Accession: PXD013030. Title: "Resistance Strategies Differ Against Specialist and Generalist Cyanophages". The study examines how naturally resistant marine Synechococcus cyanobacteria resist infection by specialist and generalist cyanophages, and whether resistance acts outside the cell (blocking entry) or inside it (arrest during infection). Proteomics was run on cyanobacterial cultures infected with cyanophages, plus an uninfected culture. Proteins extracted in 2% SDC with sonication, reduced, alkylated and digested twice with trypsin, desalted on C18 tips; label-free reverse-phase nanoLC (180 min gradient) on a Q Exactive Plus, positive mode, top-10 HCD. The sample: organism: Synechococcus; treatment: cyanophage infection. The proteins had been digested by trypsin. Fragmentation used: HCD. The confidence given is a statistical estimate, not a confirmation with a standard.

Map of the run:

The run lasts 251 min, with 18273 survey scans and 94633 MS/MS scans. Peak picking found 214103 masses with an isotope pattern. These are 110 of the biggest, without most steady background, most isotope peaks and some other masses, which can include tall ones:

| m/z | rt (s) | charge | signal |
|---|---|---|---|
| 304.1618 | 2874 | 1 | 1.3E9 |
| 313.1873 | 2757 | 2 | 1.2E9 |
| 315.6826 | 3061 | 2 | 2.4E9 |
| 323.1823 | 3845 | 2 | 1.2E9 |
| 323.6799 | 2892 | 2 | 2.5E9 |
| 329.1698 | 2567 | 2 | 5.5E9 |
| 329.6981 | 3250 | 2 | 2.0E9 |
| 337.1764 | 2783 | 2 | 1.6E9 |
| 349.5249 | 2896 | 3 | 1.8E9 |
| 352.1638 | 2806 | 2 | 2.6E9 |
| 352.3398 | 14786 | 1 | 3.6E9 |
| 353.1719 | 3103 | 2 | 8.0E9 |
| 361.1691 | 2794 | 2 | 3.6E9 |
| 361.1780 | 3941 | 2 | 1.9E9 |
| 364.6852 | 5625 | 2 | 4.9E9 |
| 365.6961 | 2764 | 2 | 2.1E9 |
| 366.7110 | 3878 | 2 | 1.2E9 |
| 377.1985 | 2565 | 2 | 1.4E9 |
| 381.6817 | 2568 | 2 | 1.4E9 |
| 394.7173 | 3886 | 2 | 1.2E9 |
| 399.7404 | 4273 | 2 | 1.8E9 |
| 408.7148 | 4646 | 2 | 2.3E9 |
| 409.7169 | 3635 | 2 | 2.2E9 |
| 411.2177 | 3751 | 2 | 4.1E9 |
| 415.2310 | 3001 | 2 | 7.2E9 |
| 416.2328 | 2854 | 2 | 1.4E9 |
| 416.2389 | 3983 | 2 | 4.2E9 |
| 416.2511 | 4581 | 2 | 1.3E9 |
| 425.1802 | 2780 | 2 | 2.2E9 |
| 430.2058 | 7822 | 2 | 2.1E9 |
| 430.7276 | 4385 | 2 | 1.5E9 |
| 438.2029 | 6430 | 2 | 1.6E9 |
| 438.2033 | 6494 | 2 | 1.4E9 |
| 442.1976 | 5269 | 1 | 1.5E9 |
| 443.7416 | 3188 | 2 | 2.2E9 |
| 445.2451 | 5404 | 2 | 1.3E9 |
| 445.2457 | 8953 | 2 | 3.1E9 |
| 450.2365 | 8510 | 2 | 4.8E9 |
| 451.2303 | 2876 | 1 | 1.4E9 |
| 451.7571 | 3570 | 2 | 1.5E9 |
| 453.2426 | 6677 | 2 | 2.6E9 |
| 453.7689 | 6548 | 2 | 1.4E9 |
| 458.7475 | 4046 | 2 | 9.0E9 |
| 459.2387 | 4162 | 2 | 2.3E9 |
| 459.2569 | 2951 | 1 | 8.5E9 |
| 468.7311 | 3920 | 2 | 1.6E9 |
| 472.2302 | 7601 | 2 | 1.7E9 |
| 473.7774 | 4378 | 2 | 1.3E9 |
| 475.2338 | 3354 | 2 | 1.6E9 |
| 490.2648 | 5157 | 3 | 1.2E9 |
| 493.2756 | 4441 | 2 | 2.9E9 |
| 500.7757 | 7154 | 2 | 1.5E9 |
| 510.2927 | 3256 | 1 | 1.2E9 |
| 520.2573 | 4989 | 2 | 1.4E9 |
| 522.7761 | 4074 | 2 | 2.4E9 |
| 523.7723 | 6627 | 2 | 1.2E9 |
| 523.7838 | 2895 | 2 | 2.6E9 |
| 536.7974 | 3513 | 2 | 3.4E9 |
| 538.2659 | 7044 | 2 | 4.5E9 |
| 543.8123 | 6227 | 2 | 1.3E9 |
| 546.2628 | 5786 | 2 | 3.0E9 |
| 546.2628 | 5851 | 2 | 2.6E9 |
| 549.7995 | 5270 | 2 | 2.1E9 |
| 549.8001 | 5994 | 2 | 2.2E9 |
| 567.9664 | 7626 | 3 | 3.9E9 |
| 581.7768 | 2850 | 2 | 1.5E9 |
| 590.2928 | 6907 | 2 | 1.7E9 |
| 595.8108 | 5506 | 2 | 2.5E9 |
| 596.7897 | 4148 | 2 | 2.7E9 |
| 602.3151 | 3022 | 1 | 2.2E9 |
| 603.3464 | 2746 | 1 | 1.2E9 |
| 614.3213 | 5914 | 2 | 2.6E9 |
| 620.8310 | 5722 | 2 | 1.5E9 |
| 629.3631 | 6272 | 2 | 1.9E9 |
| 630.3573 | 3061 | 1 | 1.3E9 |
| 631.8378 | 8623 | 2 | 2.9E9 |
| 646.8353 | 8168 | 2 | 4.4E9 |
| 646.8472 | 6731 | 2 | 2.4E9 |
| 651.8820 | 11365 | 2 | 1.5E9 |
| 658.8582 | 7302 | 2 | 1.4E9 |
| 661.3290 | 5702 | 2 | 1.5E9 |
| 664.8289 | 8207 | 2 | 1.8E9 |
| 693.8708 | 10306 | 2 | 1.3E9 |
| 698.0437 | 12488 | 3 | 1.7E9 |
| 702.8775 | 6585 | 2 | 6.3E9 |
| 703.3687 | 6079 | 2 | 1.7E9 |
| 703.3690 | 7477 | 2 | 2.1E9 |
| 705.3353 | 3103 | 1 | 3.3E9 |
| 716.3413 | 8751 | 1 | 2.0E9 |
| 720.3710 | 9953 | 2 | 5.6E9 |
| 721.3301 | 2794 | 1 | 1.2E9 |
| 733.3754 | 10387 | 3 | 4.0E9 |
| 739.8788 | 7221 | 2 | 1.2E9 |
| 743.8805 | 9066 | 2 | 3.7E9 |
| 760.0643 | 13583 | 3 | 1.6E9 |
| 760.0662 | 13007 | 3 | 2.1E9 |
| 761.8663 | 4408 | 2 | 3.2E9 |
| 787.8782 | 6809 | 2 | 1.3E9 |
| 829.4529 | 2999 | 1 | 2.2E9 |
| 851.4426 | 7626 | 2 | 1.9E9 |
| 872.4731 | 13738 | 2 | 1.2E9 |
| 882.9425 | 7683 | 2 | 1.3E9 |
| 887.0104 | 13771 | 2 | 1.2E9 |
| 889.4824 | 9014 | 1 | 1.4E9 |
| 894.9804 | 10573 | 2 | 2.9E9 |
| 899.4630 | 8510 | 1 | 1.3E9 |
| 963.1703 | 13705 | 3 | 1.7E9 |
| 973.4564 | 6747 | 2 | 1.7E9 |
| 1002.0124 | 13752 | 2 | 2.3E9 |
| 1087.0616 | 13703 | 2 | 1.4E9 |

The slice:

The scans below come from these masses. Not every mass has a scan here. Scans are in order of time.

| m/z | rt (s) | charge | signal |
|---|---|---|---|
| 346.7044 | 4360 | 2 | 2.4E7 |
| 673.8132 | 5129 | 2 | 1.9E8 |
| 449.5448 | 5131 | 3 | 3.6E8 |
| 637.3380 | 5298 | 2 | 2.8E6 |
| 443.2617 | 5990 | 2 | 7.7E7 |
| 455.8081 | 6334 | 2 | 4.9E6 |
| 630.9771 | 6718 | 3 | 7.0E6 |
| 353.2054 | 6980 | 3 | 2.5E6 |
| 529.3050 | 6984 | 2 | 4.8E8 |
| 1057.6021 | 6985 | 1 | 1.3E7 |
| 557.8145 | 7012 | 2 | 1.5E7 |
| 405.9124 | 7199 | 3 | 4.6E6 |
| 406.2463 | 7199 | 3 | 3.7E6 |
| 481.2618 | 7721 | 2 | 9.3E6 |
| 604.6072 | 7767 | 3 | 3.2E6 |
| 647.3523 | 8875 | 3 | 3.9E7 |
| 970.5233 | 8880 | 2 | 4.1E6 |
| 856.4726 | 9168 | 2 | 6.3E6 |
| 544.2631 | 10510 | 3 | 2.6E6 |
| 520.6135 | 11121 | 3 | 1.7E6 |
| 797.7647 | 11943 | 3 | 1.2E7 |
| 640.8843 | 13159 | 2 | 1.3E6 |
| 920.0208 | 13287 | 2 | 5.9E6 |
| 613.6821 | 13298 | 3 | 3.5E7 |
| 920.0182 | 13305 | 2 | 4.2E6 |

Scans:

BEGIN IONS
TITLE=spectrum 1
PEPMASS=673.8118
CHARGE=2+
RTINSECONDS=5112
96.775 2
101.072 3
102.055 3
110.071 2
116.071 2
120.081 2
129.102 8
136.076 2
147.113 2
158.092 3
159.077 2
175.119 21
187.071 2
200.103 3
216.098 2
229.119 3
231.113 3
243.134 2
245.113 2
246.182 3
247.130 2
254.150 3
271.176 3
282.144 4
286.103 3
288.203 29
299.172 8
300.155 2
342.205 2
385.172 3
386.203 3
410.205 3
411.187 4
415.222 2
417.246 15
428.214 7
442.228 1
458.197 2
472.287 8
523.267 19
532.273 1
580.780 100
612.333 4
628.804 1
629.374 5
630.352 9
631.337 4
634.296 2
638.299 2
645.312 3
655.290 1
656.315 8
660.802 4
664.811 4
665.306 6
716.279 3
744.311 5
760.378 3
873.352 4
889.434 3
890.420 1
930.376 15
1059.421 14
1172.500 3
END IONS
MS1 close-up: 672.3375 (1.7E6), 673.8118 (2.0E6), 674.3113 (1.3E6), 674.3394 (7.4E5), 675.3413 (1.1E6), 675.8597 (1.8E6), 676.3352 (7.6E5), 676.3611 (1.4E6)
Sequences that fit:
1. ADDREEVDQ(deam)LR - 0.99
What each peak is:
y_1 175.119
y_2 288.203
y_3 417.246
y_4 532.273
y_5 631.337
y_6 760.378
y_7 889.434
y_8++ 523.267
y_9++ 580.780
y_10++ 638.299
b_2 187.071
b_4 458.197
b_6 716.279
b_8 930.376
b_9 1059.421
b_10 1172.500
y_1-NH3 158.092
y_2-NH3 271.176
a_2 159.077
precursor-H2O++ 664.811
precursor-NH3++ 665.306
internal EV 229.119
internal Q(deam)L 243.134
E immonium 102.055

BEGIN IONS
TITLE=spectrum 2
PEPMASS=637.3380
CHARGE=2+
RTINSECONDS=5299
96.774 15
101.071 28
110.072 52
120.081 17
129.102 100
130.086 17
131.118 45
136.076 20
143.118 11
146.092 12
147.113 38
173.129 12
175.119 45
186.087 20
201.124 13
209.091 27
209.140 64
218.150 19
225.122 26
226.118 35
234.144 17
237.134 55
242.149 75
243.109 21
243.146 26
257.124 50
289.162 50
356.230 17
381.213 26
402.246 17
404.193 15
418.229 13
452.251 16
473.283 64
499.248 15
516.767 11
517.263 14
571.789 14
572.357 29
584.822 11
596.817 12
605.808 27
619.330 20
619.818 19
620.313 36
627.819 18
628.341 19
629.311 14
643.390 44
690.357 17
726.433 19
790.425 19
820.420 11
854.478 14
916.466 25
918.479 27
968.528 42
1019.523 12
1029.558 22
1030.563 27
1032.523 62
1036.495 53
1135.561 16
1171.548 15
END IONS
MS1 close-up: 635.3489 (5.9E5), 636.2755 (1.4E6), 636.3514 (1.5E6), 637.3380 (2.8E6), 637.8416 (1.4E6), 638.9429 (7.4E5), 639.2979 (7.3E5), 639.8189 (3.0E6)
Sequences that fit:
1. LQNQM(ox)AVALGGR - 0.99
What each peak is:
y_1 175.119
y_3 289.162
y_4 402.246
y_5 473.283
y_6 572.357
y_7 643.390
y_8 790.425
y_9 918.479
y_10 1032.523
y_10++ 516.767
b_2 242.149
y_9-CH4SO 854.478
y_10-CH4SO 968.528
b_2-NH3 225.122
Q immonium 101.071

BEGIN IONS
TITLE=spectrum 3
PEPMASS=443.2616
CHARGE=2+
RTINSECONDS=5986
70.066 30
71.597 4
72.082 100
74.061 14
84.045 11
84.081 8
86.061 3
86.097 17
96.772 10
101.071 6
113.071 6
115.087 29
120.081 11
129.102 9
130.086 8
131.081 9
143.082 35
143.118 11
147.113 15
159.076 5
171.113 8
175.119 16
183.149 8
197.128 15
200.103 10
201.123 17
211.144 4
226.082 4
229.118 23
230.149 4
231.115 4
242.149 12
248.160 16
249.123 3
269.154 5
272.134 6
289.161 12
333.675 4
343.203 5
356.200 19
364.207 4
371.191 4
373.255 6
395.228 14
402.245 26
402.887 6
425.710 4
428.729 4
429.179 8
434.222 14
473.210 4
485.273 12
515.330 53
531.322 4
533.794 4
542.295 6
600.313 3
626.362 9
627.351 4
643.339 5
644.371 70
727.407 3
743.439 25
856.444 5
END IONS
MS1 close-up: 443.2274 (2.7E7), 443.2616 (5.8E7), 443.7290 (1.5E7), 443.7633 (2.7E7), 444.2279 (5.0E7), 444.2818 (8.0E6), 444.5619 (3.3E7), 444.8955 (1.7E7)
Sequences that fit:
1. AAVELINR - 0.99
What each peak is:
y_1 175.119
y_2 289.161
y_3 402.245
y_4 515.330
y_5 644.371
y_6 743.439
b_2 143.082
b_3 242.149
b_4 371.191
y_2-NH3 272.134
y_5-H2O 626.362
y_5-NH3 627.351
a_2 115.087
internal AV-CO 143.118
internal AV 171.113
internal VE-CO 201.123
internal VE 229.118
V immonium 72.082
E-H2O immonium 84.045
L/I immonium 86.097

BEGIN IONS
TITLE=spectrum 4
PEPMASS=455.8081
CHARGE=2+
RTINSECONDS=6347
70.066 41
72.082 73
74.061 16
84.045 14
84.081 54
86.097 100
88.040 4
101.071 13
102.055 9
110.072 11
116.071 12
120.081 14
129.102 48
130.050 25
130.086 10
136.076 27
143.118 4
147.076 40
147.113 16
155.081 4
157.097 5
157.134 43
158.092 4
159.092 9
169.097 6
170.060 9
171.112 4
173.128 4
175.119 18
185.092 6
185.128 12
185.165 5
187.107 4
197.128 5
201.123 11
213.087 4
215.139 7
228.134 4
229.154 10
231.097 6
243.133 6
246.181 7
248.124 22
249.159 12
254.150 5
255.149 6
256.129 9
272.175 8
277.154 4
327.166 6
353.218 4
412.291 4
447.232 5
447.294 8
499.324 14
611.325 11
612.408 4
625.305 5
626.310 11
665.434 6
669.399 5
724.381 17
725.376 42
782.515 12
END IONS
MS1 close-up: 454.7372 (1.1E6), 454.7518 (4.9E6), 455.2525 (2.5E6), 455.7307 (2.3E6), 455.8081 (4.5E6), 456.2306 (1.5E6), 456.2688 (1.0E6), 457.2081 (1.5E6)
Sequences that fit:
1. KGLLPGVVK - 0.75
What each peak is:
y_1 147.113
y_2 246.181
y_5 499.324
y_6 612.408
y_8 782.515
b_4 412.291
b_7 665.434
y_1-H2O 129.102
y_1-NH3 130.086
y_2-NH3 229.154
b_2-NH3 169.097
precursor-NH3++ 447.294
internal PGV 254.150
internal PGVV 353.218
P immonium 70.066
V immonium 72.082
K-NH3 immonium 84.081
L/I immonium 86.097

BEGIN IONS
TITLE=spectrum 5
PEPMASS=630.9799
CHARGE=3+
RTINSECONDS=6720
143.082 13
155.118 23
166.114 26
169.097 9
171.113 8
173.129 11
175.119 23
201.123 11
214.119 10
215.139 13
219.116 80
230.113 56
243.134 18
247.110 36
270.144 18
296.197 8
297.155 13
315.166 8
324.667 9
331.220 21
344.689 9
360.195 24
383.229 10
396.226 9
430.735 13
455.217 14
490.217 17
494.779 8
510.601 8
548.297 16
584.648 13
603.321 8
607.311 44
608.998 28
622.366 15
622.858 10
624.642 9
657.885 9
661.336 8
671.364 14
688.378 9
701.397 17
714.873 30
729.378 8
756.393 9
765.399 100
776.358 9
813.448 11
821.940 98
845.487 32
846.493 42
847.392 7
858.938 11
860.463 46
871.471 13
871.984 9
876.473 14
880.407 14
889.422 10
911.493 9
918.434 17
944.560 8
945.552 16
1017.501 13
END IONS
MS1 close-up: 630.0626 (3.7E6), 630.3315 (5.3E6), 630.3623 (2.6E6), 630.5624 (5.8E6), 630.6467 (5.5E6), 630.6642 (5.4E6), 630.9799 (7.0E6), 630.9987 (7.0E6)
Sequences that fit:
1. IGGIADIRDESDREGMR as its M+1 isotope - 0.40
What each peak is:
y_1 175.119
y_5++ 324.667
y_8++ 490.217
b_2 171.113
b_9 911.493
y_16-NH3++ 880.407
precursor-H2O+++ 624.642

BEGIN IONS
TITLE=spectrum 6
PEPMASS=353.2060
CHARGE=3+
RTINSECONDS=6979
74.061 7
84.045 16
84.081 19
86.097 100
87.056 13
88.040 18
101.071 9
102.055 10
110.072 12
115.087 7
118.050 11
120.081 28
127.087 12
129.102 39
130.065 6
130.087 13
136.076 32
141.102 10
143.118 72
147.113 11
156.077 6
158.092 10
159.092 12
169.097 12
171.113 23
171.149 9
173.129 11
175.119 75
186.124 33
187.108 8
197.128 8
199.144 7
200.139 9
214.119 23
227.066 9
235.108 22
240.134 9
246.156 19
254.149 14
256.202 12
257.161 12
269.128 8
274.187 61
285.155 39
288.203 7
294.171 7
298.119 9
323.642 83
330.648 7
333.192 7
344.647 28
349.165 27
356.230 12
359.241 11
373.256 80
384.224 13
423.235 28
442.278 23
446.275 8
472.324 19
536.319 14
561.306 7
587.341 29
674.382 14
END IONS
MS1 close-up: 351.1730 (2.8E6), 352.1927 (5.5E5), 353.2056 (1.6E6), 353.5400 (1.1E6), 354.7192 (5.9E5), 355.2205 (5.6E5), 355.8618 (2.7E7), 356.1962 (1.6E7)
Sequences that fit:
1. AVNVSDVVVR - 0.99
What each peak is:
y_1 175.119
y_2 274.187
y_3 373.256
y_4 472.324
y_6 674.382
b_2 171.113
b_3 285.155
b_4 384.224
y_1-NH3 158.092
y_3-NH3 356.230
a_2 143.118
a_3 257.161
N immonium 87.056
D immonium 88.040

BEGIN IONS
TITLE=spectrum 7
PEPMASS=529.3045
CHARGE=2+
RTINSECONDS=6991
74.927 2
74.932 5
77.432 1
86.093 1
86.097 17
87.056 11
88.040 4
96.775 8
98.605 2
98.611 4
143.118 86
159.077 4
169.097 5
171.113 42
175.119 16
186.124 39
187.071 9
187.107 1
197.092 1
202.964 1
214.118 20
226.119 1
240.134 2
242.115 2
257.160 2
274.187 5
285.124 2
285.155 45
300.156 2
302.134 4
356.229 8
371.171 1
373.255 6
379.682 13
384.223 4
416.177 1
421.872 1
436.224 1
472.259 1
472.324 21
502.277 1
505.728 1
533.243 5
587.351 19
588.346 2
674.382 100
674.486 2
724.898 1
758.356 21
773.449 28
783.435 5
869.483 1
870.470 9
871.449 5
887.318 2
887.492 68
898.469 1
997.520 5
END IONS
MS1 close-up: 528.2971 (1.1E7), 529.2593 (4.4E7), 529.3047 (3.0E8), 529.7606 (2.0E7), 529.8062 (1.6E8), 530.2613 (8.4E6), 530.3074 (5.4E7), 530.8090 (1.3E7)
The same neutral mass as scan 6, in a different charge state and at about the same time. Shared peaks include scan 6's b_2, b_3, b_4, y_1, y_2, y_3, y_4 and y_6.
Sequences that fit:
1. AVNVSDVVVR - 0.99
What each peak is:
y_1 175.119
y_2 274.187
y_3 373.255
y_4 472.324
y_5 587.351
y_6 674.382
y_7 773.449
y_8 887.492
b_2 171.113
b_3 285.155
b_4 384.223
y_3-NH3 356.229
y_8-H2O 869.483
y_8-NH3 870.470
a_2 143.118
a_3 257.160
internal VS-H2O 169.097
internal VN-CO 186.124
internal VS 187.107
internal VN 214.118
internal VSD 302.134
internal NVSD 416.177
N immonium 87.056
D immonium 88.040

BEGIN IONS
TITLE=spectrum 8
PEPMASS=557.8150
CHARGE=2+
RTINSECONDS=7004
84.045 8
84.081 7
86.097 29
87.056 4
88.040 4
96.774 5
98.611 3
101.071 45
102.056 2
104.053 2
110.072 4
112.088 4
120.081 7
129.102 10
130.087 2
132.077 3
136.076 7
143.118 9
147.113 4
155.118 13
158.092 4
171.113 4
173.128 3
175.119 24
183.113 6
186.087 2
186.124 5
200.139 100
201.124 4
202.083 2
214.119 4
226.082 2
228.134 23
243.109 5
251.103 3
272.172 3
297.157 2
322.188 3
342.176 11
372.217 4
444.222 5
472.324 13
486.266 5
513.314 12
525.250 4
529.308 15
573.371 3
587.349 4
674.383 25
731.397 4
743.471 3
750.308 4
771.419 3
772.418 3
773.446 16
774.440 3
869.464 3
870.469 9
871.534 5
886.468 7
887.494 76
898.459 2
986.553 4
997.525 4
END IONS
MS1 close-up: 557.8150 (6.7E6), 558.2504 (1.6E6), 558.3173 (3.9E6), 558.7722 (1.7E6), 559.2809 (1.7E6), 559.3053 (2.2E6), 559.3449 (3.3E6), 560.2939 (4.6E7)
Relative to scan 6, the neutral mass is about 57.02 Da heavier. The peaks in common include scan 6's y_1, y_4 and y_6. Moved by the same mass: that scan's b_2 to 228.134, b_3 to 342.176.
Sequences that fit:
1. (cam)-AVNVSDVVVR - 0.85
What each peak is:
y_1 175.119
y_4 472.324
y_5 587.349
y_6 674.383
y_7 773.446
y_8 887.494
y_9 986.553
b_2 228.134
b_3 342.176
y_1-NH3 158.092
y_8-NH3 870.469
a_1 101.071
a_2 200.139
internal VN-CO 186.124
internal VN 214.119
N immonium 87.056
D immonium 88.040
R-NH3 immonium 112.088

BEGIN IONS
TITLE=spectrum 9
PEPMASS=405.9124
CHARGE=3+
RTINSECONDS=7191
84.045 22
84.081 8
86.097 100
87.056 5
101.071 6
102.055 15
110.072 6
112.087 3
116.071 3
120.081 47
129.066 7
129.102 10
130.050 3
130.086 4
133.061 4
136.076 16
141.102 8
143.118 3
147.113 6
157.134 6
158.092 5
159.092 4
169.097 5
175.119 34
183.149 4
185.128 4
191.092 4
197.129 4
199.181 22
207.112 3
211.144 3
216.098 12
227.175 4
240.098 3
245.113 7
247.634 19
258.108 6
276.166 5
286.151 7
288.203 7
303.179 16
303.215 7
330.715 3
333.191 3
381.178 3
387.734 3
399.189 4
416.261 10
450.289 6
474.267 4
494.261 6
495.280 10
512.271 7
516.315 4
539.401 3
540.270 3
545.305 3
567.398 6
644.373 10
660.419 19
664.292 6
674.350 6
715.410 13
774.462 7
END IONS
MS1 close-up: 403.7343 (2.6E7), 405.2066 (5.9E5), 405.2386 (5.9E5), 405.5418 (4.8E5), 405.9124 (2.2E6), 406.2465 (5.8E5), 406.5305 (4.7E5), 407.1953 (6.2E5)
Sequences that fit:
1. LITNNPIFRK - 0.99
What each peak is:
y_1 147.113
y_2 303.215
y_5 660.419
y_5++ 330.715
y_6 774.462
y_6++ 387.734
y_8++ 495.280
b_2 227.175
y_1-H2O 129.102
y_1-NH3 130.086
a_2 199.181
K-NH3 immonium 84.081
L/I immonium 86.097
N immonium 87.056
R-NH3 immonium 112.087
F immonium 120.081

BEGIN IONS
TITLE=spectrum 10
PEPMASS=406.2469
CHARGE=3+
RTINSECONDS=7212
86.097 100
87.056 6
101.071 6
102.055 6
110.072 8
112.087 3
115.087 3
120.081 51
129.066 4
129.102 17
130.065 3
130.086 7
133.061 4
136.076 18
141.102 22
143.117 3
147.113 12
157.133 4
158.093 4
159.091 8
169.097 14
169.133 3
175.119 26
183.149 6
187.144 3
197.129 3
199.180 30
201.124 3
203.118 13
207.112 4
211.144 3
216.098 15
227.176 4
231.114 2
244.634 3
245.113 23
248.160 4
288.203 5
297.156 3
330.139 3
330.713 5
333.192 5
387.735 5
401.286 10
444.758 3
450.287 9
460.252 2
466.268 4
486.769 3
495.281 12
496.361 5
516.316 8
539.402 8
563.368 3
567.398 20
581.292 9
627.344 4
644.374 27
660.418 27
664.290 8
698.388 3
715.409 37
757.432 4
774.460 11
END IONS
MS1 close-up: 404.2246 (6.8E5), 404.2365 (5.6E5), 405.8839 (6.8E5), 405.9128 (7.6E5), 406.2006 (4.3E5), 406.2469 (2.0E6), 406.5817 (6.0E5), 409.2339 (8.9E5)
Sequences that fit:
1. LITNNPIFRK as its M+1 isotope - 0.99
What each peak is:
y_1 147.113
y_3 450.287
y_4 563.368
y_5 660.418
y_5++ 330.713
y_6 774.460
y_6++ 387.735
y_7++ 444.758
y_8++ 495.281
b_2 227.176
y_1-H2O 129.102
y_1-NH3 130.086
y_6-NH3 757.432
y_8-NH3++ 486.769
a_2 199.180
internal PI-CO 183.149
internal PI 211.144
internal TN 216.098
internal TNN 330.139
L/I immonium 86.097
N immonium 87.056
R-NH3 immonium 112.087
F immonium 120.081

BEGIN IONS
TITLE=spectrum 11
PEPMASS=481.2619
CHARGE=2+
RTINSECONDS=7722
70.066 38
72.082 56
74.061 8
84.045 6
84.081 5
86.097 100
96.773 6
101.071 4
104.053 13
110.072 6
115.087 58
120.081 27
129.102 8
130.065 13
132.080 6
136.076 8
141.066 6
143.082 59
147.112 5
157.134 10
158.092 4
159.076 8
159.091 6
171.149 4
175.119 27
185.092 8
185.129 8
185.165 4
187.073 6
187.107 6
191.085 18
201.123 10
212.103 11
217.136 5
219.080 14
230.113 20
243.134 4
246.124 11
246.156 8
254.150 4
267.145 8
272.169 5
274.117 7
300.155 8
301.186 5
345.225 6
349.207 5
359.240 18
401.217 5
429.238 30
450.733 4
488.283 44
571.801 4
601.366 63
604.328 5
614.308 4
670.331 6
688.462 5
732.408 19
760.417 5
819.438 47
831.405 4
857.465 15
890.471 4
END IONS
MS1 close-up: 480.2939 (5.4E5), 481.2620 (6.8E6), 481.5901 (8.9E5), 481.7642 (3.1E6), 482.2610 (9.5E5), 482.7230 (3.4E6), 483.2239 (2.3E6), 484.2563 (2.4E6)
Sequences that fit:
1. AASMLELAR - 0.99
What each peak is:
y_1 175.119
y_2 246.156
y_3 359.240
y_4 488.283
y_5 601.366
y_5++ 301.186
y_6 732.408
y_7 819.438
y_8 890.471
b_2 143.082
b_3 230.113
y_1-NH3 158.092
y_7-H2O++ 401.217
b_3-H2O 212.103
a_2 115.087
internal AS-H2O 141.066
internal LA-CO 157.134
internal AS 159.076
internal LA 185.129
internal SM-CO 191.085
internal SM 219.080
internal LE 243.134
E-H2O immonium 84.045
L/I immonium 86.097
M immonium 104.053

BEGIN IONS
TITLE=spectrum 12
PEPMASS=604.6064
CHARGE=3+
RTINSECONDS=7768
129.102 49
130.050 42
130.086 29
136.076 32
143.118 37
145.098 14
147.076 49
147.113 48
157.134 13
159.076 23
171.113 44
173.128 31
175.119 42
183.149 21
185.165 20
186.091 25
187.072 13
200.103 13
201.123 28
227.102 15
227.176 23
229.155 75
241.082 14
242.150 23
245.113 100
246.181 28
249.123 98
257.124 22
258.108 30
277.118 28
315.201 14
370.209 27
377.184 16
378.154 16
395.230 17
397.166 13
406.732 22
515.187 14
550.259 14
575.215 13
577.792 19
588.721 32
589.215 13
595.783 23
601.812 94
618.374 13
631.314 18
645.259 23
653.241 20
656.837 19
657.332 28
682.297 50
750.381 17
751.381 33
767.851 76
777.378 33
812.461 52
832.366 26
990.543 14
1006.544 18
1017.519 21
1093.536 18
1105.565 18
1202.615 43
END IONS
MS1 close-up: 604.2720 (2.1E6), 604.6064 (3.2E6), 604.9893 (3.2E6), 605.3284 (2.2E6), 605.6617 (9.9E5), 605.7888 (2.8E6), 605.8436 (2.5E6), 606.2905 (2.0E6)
Sequences that fit:
1. FEGC(cam)YHGHADMFLVK as its M+1 isotope - 0.99
What each peak is:
y_1 147.113
y_2 246.181
y_9 1017.519
y_10++ 577.792
y_13++ 767.851
y_14++ 832.366
b_2 277.118
b_11++ 653.241
y_1-H2O 129.102
y_1-NH3 130.086
y_2-NH3 229.155
a_2 249.123
Y immonium 136.076

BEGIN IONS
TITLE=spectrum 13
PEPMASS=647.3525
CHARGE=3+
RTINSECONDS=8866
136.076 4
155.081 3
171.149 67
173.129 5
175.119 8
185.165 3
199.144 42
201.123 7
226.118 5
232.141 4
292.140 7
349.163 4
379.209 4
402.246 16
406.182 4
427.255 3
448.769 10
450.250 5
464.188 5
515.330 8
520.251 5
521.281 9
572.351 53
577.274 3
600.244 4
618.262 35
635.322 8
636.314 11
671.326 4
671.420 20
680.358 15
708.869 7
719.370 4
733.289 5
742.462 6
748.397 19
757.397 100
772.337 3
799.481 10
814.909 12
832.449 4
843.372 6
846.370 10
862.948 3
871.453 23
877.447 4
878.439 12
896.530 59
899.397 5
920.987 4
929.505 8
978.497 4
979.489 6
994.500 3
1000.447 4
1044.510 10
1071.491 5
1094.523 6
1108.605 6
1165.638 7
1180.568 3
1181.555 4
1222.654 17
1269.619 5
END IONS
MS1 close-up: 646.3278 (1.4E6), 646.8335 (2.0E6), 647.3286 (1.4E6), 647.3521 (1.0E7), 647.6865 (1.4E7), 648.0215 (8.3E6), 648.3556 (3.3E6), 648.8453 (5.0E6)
Sequences that fit:
1. VVIDPGHGGPDPGAVGIGGLR - 0.99
What each peak is:
y_1 175.119
y_4 402.246
y_5 515.330
y_6 572.351
y_7 671.420
y_8 742.462
y_9 799.481
y_10 896.530
y_10++ 448.769
y_12 1108.605
y_13 1165.638
y_14 1222.654
y_15++ 680.358
y_16++ 708.869
y_17++ 757.397
y_18++ 814.909
y_19++ 871.453
y_20++ 920.987
b_2 199.144
b_4 427.255
b_11 1044.510
b_14 1269.619
y_17-H2O++ 748.397
b_13-H2O 1180.568
a_2 171.149
internal PG 155.081
internal PGA 226.118
internal PGH 292.140
internal PGHG 349.163
internal PGHGG 406.182

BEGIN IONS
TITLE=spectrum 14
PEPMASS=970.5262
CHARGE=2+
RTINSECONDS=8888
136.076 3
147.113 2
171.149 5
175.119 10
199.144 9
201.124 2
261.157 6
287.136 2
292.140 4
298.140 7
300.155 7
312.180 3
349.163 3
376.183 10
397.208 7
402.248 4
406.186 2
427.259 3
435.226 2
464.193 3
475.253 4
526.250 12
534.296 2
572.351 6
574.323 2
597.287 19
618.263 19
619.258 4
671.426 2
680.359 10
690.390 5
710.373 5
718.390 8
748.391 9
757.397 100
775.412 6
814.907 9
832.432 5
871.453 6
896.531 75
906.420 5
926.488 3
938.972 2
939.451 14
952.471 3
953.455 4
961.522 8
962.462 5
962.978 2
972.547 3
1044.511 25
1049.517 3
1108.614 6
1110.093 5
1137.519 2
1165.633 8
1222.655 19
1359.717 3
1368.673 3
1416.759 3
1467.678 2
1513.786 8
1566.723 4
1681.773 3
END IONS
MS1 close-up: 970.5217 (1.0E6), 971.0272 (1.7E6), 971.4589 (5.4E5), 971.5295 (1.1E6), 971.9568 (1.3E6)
Same neutral mass as scan 13, at another charge and at about the same time. The peaks in common include scan 13's y_10, y_12, y_13, y_14, y_15++, y_17++, y_18++ and y_19++.
Sequences that fit:
1. VVIDPGHGGPDPGAVGIGGLR - 0.99
What each peak is:
y_1 175.119
y_4 402.248
y_6 572.351
y_7 671.426
y_10 896.531
y_12 1108.614
y_13 1165.633
y_14 1222.655
y_15 1359.717
y_15++ 680.359
y_17 1513.786
y_17++ 757.397
y_18++ 814.907
y_19++ 871.453
b_2 199.144
b_4 427.259
b_7 718.390
b_8 775.412
b_9 832.432
b_11 1044.511
y_17-H2O++ 748.391
a_2 171.149
a_7 690.390
precursor-H2O++ 961.522
internal PGH 292.140
internal PGHG 349.163
internal PGHGG 406.186

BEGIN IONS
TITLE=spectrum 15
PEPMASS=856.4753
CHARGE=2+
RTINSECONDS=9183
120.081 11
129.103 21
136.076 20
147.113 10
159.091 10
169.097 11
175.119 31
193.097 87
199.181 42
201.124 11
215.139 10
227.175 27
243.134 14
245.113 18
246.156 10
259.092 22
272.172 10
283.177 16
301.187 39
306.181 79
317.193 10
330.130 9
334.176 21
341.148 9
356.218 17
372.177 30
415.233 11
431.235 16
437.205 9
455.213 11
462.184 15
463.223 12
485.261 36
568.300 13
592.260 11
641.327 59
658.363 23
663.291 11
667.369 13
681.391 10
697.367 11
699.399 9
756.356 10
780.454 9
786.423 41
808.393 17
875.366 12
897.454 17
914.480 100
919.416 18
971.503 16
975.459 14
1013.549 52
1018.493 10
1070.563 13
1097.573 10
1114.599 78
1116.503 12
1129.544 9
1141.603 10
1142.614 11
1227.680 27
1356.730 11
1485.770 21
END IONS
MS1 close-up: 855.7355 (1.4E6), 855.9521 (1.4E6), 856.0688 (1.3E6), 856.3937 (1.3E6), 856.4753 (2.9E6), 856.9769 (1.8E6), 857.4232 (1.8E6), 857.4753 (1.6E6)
Sequences that fit:
1. LIEELTVQQNLNAAR - 0.99
What each peak is:
y_1 175.119
y_2 246.156
y_3 317.193
y_4 431.235
y_6 658.363
y_7 786.423
y_8 914.480
y_9 1013.549
y_10 1114.599
y_11 1227.680
y_12 1356.730
y_13 1485.770
b_2 227.175
b_3 356.218
b_4 485.261
b_6 699.399
y_8-NH3 897.454
y_10-NH3 1097.573
b_7-H2O 780.454
a_2 199.181
internal TV 201.124
internal LT 215.139
internal IE 243.134
internal EE 259.092
internal IEE 372.177

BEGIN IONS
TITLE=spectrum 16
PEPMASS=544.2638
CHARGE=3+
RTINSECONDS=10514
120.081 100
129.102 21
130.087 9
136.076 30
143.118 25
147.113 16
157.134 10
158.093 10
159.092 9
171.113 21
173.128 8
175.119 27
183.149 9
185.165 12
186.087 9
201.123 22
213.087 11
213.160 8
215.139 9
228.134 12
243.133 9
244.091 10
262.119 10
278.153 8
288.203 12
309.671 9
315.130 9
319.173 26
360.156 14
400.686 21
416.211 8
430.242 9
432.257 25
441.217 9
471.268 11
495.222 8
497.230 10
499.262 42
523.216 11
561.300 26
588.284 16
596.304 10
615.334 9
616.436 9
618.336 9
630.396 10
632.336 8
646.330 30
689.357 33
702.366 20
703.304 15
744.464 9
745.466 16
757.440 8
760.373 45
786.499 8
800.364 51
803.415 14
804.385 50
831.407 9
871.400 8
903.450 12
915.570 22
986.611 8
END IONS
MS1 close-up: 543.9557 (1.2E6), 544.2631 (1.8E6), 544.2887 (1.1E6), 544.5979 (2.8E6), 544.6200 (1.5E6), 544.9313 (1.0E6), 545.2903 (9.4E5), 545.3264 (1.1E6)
Sequences that fit:
1. DRGGLFNAPDFYMK - 0.99
What each peak is:
y_1 147.113
y_2 278.153
y_3 441.217
y_4 588.284
y_5 703.304
y_6 800.364
y_6++ 400.686
y_7 871.400
b_5 499.262
b_6 646.330
b_7 760.373
b_8 831.407
b_8++ 416.211
y_1-H2O 129.102
y_1-NH3 130.087
a_5 471.268
a_6 618.336
a_8 803.415
internal GGL 228.134
internal PDF 360.156
internal PDFY 523.216
F immonium 120.081
Y immonium 136.076

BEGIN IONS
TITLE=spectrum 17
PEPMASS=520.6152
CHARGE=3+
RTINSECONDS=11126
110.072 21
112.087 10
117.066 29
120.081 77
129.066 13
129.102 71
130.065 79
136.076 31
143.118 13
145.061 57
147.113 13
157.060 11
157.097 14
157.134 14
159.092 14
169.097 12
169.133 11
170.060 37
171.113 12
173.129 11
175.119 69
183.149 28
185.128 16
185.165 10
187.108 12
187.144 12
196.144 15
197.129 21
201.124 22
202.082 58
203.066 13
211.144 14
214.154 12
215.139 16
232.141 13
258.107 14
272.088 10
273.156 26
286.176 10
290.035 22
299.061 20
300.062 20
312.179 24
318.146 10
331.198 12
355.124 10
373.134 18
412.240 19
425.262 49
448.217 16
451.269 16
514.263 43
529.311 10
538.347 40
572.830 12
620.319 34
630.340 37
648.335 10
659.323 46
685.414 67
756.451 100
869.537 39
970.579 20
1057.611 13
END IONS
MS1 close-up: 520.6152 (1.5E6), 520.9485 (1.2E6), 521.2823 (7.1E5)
Sequences that fit:
1. SGGVDSSTLAFLLHR - 0.99
What each peak is:
y_1 175.119
y_2 312.179
y_3 425.262
y_4 538.347
y_5 685.414
y_6 756.451
y_7 869.537
y_8 970.579
y_9 1057.611
y_9++ 529.311
y_10++ 572.830
y_11++ 630.340
b_2 145.061
b_3 202.082
a_2 117.066
internal GV-CO 129.102
internal GV 157.097
internal LA-CO 157.134
internal LA 185.128
internal TL-CO 187.144
internal TL-H2O 197.129
internal DS 203.066
internal TL 215.139
internal TLA 286.176
H immonium 110.072
R-NH3 immonium 112.087
F immonium 120.081

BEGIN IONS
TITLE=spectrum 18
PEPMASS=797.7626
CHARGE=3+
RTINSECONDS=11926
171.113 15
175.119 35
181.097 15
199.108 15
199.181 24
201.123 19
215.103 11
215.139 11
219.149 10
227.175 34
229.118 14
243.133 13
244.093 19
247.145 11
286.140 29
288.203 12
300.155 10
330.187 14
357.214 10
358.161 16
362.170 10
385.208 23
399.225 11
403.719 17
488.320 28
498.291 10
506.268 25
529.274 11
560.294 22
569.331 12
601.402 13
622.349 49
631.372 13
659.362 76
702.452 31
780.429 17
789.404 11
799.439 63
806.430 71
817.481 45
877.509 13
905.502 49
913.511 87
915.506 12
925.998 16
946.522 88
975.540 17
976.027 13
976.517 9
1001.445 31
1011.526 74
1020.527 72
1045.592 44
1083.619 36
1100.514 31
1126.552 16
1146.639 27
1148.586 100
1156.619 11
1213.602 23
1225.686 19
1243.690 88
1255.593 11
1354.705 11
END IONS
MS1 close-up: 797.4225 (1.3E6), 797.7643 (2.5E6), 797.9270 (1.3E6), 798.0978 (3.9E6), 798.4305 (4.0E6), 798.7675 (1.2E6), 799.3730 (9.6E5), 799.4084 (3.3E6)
Sequences that fit:
1. RFQQVFVDQPTVEDTISILR - 0.99
What each peak is:
y_1 175.119
y_2 288.203
y_4 488.320
y_5 601.402
y_6 702.452
y_7 817.481
y_8 946.522
y_9 1045.592
y_10 1146.639
y_11 1243.690
y_11++ 622.349
b_4 560.294
b_5 659.362
b_5++ 330.187
b_6 806.430
b_6++ 403.719
b_7 905.502
b_8 1020.527
b_9 1148.586
y_11-H2O 1225.686
b_6-NH3 789.404
a_5 631.372
a_7 877.509
internal PT-CO 171.113
internal PT-H2O 181.097
internal PT 199.108
internal IL-CO 199.181
internal TV 201.123
internal VD 215.103
internal TI 215.139
internal VF-CO 219.149
internal IL 227.175
internal VE 229.118
internal DQ 244.093
internal VF 247.145
internal FVD 362.170

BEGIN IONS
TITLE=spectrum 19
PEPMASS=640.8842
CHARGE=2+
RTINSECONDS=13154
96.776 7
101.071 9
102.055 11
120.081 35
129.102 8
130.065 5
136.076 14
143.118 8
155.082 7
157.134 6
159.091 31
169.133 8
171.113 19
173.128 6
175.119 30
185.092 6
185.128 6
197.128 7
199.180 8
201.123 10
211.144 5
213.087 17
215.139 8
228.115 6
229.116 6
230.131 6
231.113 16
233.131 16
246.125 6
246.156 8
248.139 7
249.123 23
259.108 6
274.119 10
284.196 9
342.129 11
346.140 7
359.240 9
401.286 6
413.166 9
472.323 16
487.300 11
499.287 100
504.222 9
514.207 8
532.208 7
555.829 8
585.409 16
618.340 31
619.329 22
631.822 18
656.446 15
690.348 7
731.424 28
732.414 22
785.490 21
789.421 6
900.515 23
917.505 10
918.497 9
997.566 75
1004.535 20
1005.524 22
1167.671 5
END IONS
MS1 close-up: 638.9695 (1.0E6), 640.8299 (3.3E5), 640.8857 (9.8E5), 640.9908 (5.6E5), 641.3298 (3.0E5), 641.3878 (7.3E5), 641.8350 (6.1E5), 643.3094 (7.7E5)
Sequences that fit:
1. LGLPDEALALLR - 0.99
What each peak is:
y_1 175.119
y_3 401.286
y_4 472.323
y_5 585.409
y_6 656.446
y_7 785.490
y_8 900.515
y_9 997.566
y_9++ 499.287
y_10++ 555.829
y_11 1167.671
b_2 171.113
b_3 284.196
a_2 143.118
internal PDE 342.129
internal PDEA 413.166
E immonium 102.055

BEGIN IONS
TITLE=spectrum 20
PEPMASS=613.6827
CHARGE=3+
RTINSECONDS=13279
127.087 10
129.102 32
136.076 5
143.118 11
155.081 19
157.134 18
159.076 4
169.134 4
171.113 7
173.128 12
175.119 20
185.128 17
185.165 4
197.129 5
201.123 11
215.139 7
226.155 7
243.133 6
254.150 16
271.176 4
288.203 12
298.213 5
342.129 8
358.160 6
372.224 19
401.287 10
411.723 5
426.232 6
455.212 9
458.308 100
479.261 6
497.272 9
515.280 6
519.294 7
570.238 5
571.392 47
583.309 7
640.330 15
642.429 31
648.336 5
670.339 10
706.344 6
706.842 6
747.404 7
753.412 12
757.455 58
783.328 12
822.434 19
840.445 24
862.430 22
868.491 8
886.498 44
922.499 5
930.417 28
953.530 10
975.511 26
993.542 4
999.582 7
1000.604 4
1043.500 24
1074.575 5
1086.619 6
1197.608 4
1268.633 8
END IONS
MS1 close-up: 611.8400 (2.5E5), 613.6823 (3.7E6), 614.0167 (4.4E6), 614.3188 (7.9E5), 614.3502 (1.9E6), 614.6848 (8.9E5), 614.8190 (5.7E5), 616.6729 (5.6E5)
Sequences that fit:
1. GVKPED(me)LSLEDALGLLR - 0.45
2. GVKPE(me)DLSLEDALGLLR - 0.30
3. GVK(me)PEDLSLEDALGLLR - 0.10
What each peak is (best match):
y_1 175.119
y_2 288.203
y_3 401.287
y_4 458.308
y_5 571.392
y_6 642.429
y_7 757.455
y_8 886.498
y_9 999.582
y_10 1086.619
b_6 640.330
b_7 753.412
b_8 840.445
b_9 953.530
b_11 1197.608
b_12 1268.633
y_2-NH3 271.176
y_8-H2O 868.491
b_8-H2O 822.434
b_8-H2O++ 411.723
a_2 129.102
internal LG-CO 143.118
internal AL-CO 157.134
internal LG 171.113
internal LS-CO 173.128
internal AL 185.128
internal LS 201.123
internal D(me)L-CO 215.139
internal KP 226.155
internal D(me)L 243.133
internal LED 358.160

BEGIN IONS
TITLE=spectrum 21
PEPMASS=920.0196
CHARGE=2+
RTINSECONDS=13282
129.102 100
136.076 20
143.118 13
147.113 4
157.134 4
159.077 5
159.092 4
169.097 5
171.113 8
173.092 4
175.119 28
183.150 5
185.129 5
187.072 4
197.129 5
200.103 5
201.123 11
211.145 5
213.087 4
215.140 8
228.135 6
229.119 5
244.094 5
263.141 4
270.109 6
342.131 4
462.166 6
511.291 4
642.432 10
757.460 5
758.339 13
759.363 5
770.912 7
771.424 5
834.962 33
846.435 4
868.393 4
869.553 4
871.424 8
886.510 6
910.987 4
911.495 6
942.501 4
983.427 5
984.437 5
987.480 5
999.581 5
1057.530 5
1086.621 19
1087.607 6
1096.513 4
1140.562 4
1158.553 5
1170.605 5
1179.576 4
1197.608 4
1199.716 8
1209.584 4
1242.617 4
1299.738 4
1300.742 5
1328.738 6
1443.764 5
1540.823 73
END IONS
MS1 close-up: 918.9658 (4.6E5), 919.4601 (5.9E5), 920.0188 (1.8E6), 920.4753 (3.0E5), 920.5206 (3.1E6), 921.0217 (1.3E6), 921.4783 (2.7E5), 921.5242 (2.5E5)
Sequences that fit: no reliable match

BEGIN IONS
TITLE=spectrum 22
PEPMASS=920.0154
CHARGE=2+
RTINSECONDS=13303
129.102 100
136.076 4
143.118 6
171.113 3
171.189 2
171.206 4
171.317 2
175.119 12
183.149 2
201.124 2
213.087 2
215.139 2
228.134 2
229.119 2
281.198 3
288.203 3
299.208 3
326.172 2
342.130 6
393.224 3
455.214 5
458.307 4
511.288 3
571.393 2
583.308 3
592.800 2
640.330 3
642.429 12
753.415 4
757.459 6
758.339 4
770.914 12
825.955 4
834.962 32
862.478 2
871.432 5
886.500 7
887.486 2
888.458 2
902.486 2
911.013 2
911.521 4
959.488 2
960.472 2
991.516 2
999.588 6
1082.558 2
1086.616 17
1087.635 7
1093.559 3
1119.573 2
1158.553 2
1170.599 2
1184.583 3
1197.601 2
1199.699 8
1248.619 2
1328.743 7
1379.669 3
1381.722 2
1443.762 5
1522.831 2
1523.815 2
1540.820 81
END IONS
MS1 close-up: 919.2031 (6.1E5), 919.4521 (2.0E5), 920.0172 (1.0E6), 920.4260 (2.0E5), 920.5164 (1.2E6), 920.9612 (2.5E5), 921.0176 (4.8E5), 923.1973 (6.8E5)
Sequences that fit: unassigned

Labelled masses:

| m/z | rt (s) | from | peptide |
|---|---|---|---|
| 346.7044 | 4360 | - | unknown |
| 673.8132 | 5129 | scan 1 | ADDREEVDQ(deam)LR |
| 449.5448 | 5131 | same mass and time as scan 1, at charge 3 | ADDREEVDQ(deam)LR |
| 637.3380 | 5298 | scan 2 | LQNQM(ox)AVALGGR |
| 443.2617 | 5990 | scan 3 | AAVELINR |
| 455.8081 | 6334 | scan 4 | KGLLPGVVK (uncertain) |
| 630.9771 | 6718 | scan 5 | IGGIADIRDESDREGMR as its M+1 isotope (only a guess) |
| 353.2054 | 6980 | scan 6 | AVNVSDVVVR |
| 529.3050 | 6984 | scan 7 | AVNVSDVVVR |
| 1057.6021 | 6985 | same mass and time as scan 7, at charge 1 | AVNVSDVVVR |
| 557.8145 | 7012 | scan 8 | (cam)-AVNVSDVVVR |
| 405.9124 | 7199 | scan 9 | LITNNPIFRK |
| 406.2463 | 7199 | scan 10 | LITNNPIFRK as its M+1 isotope |
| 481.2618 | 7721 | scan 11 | AASMLELAR |
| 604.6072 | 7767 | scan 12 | FEGC(cam)YHGHADMFLVK as its M+1 isotope |
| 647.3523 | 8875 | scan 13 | VVIDPGHGGPDPGAVGIGGLR |
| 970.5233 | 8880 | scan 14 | VVIDPGHGGPDPGAVGIGGLR |
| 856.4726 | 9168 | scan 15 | LIEELTVQQNLNAAR |
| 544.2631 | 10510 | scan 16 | DRGGLFNAPDFYMK |
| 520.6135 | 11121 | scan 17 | SGGVDSSTLAFLLHR |
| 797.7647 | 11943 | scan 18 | RFQQVFVDQPTVEDTISILR |
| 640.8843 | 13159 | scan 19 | LGLPDEALALLR |
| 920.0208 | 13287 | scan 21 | unknown |
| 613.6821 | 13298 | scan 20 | GVKPED(me)LSLEDALGLLR (site uncertain) |
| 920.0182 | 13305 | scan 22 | unknown |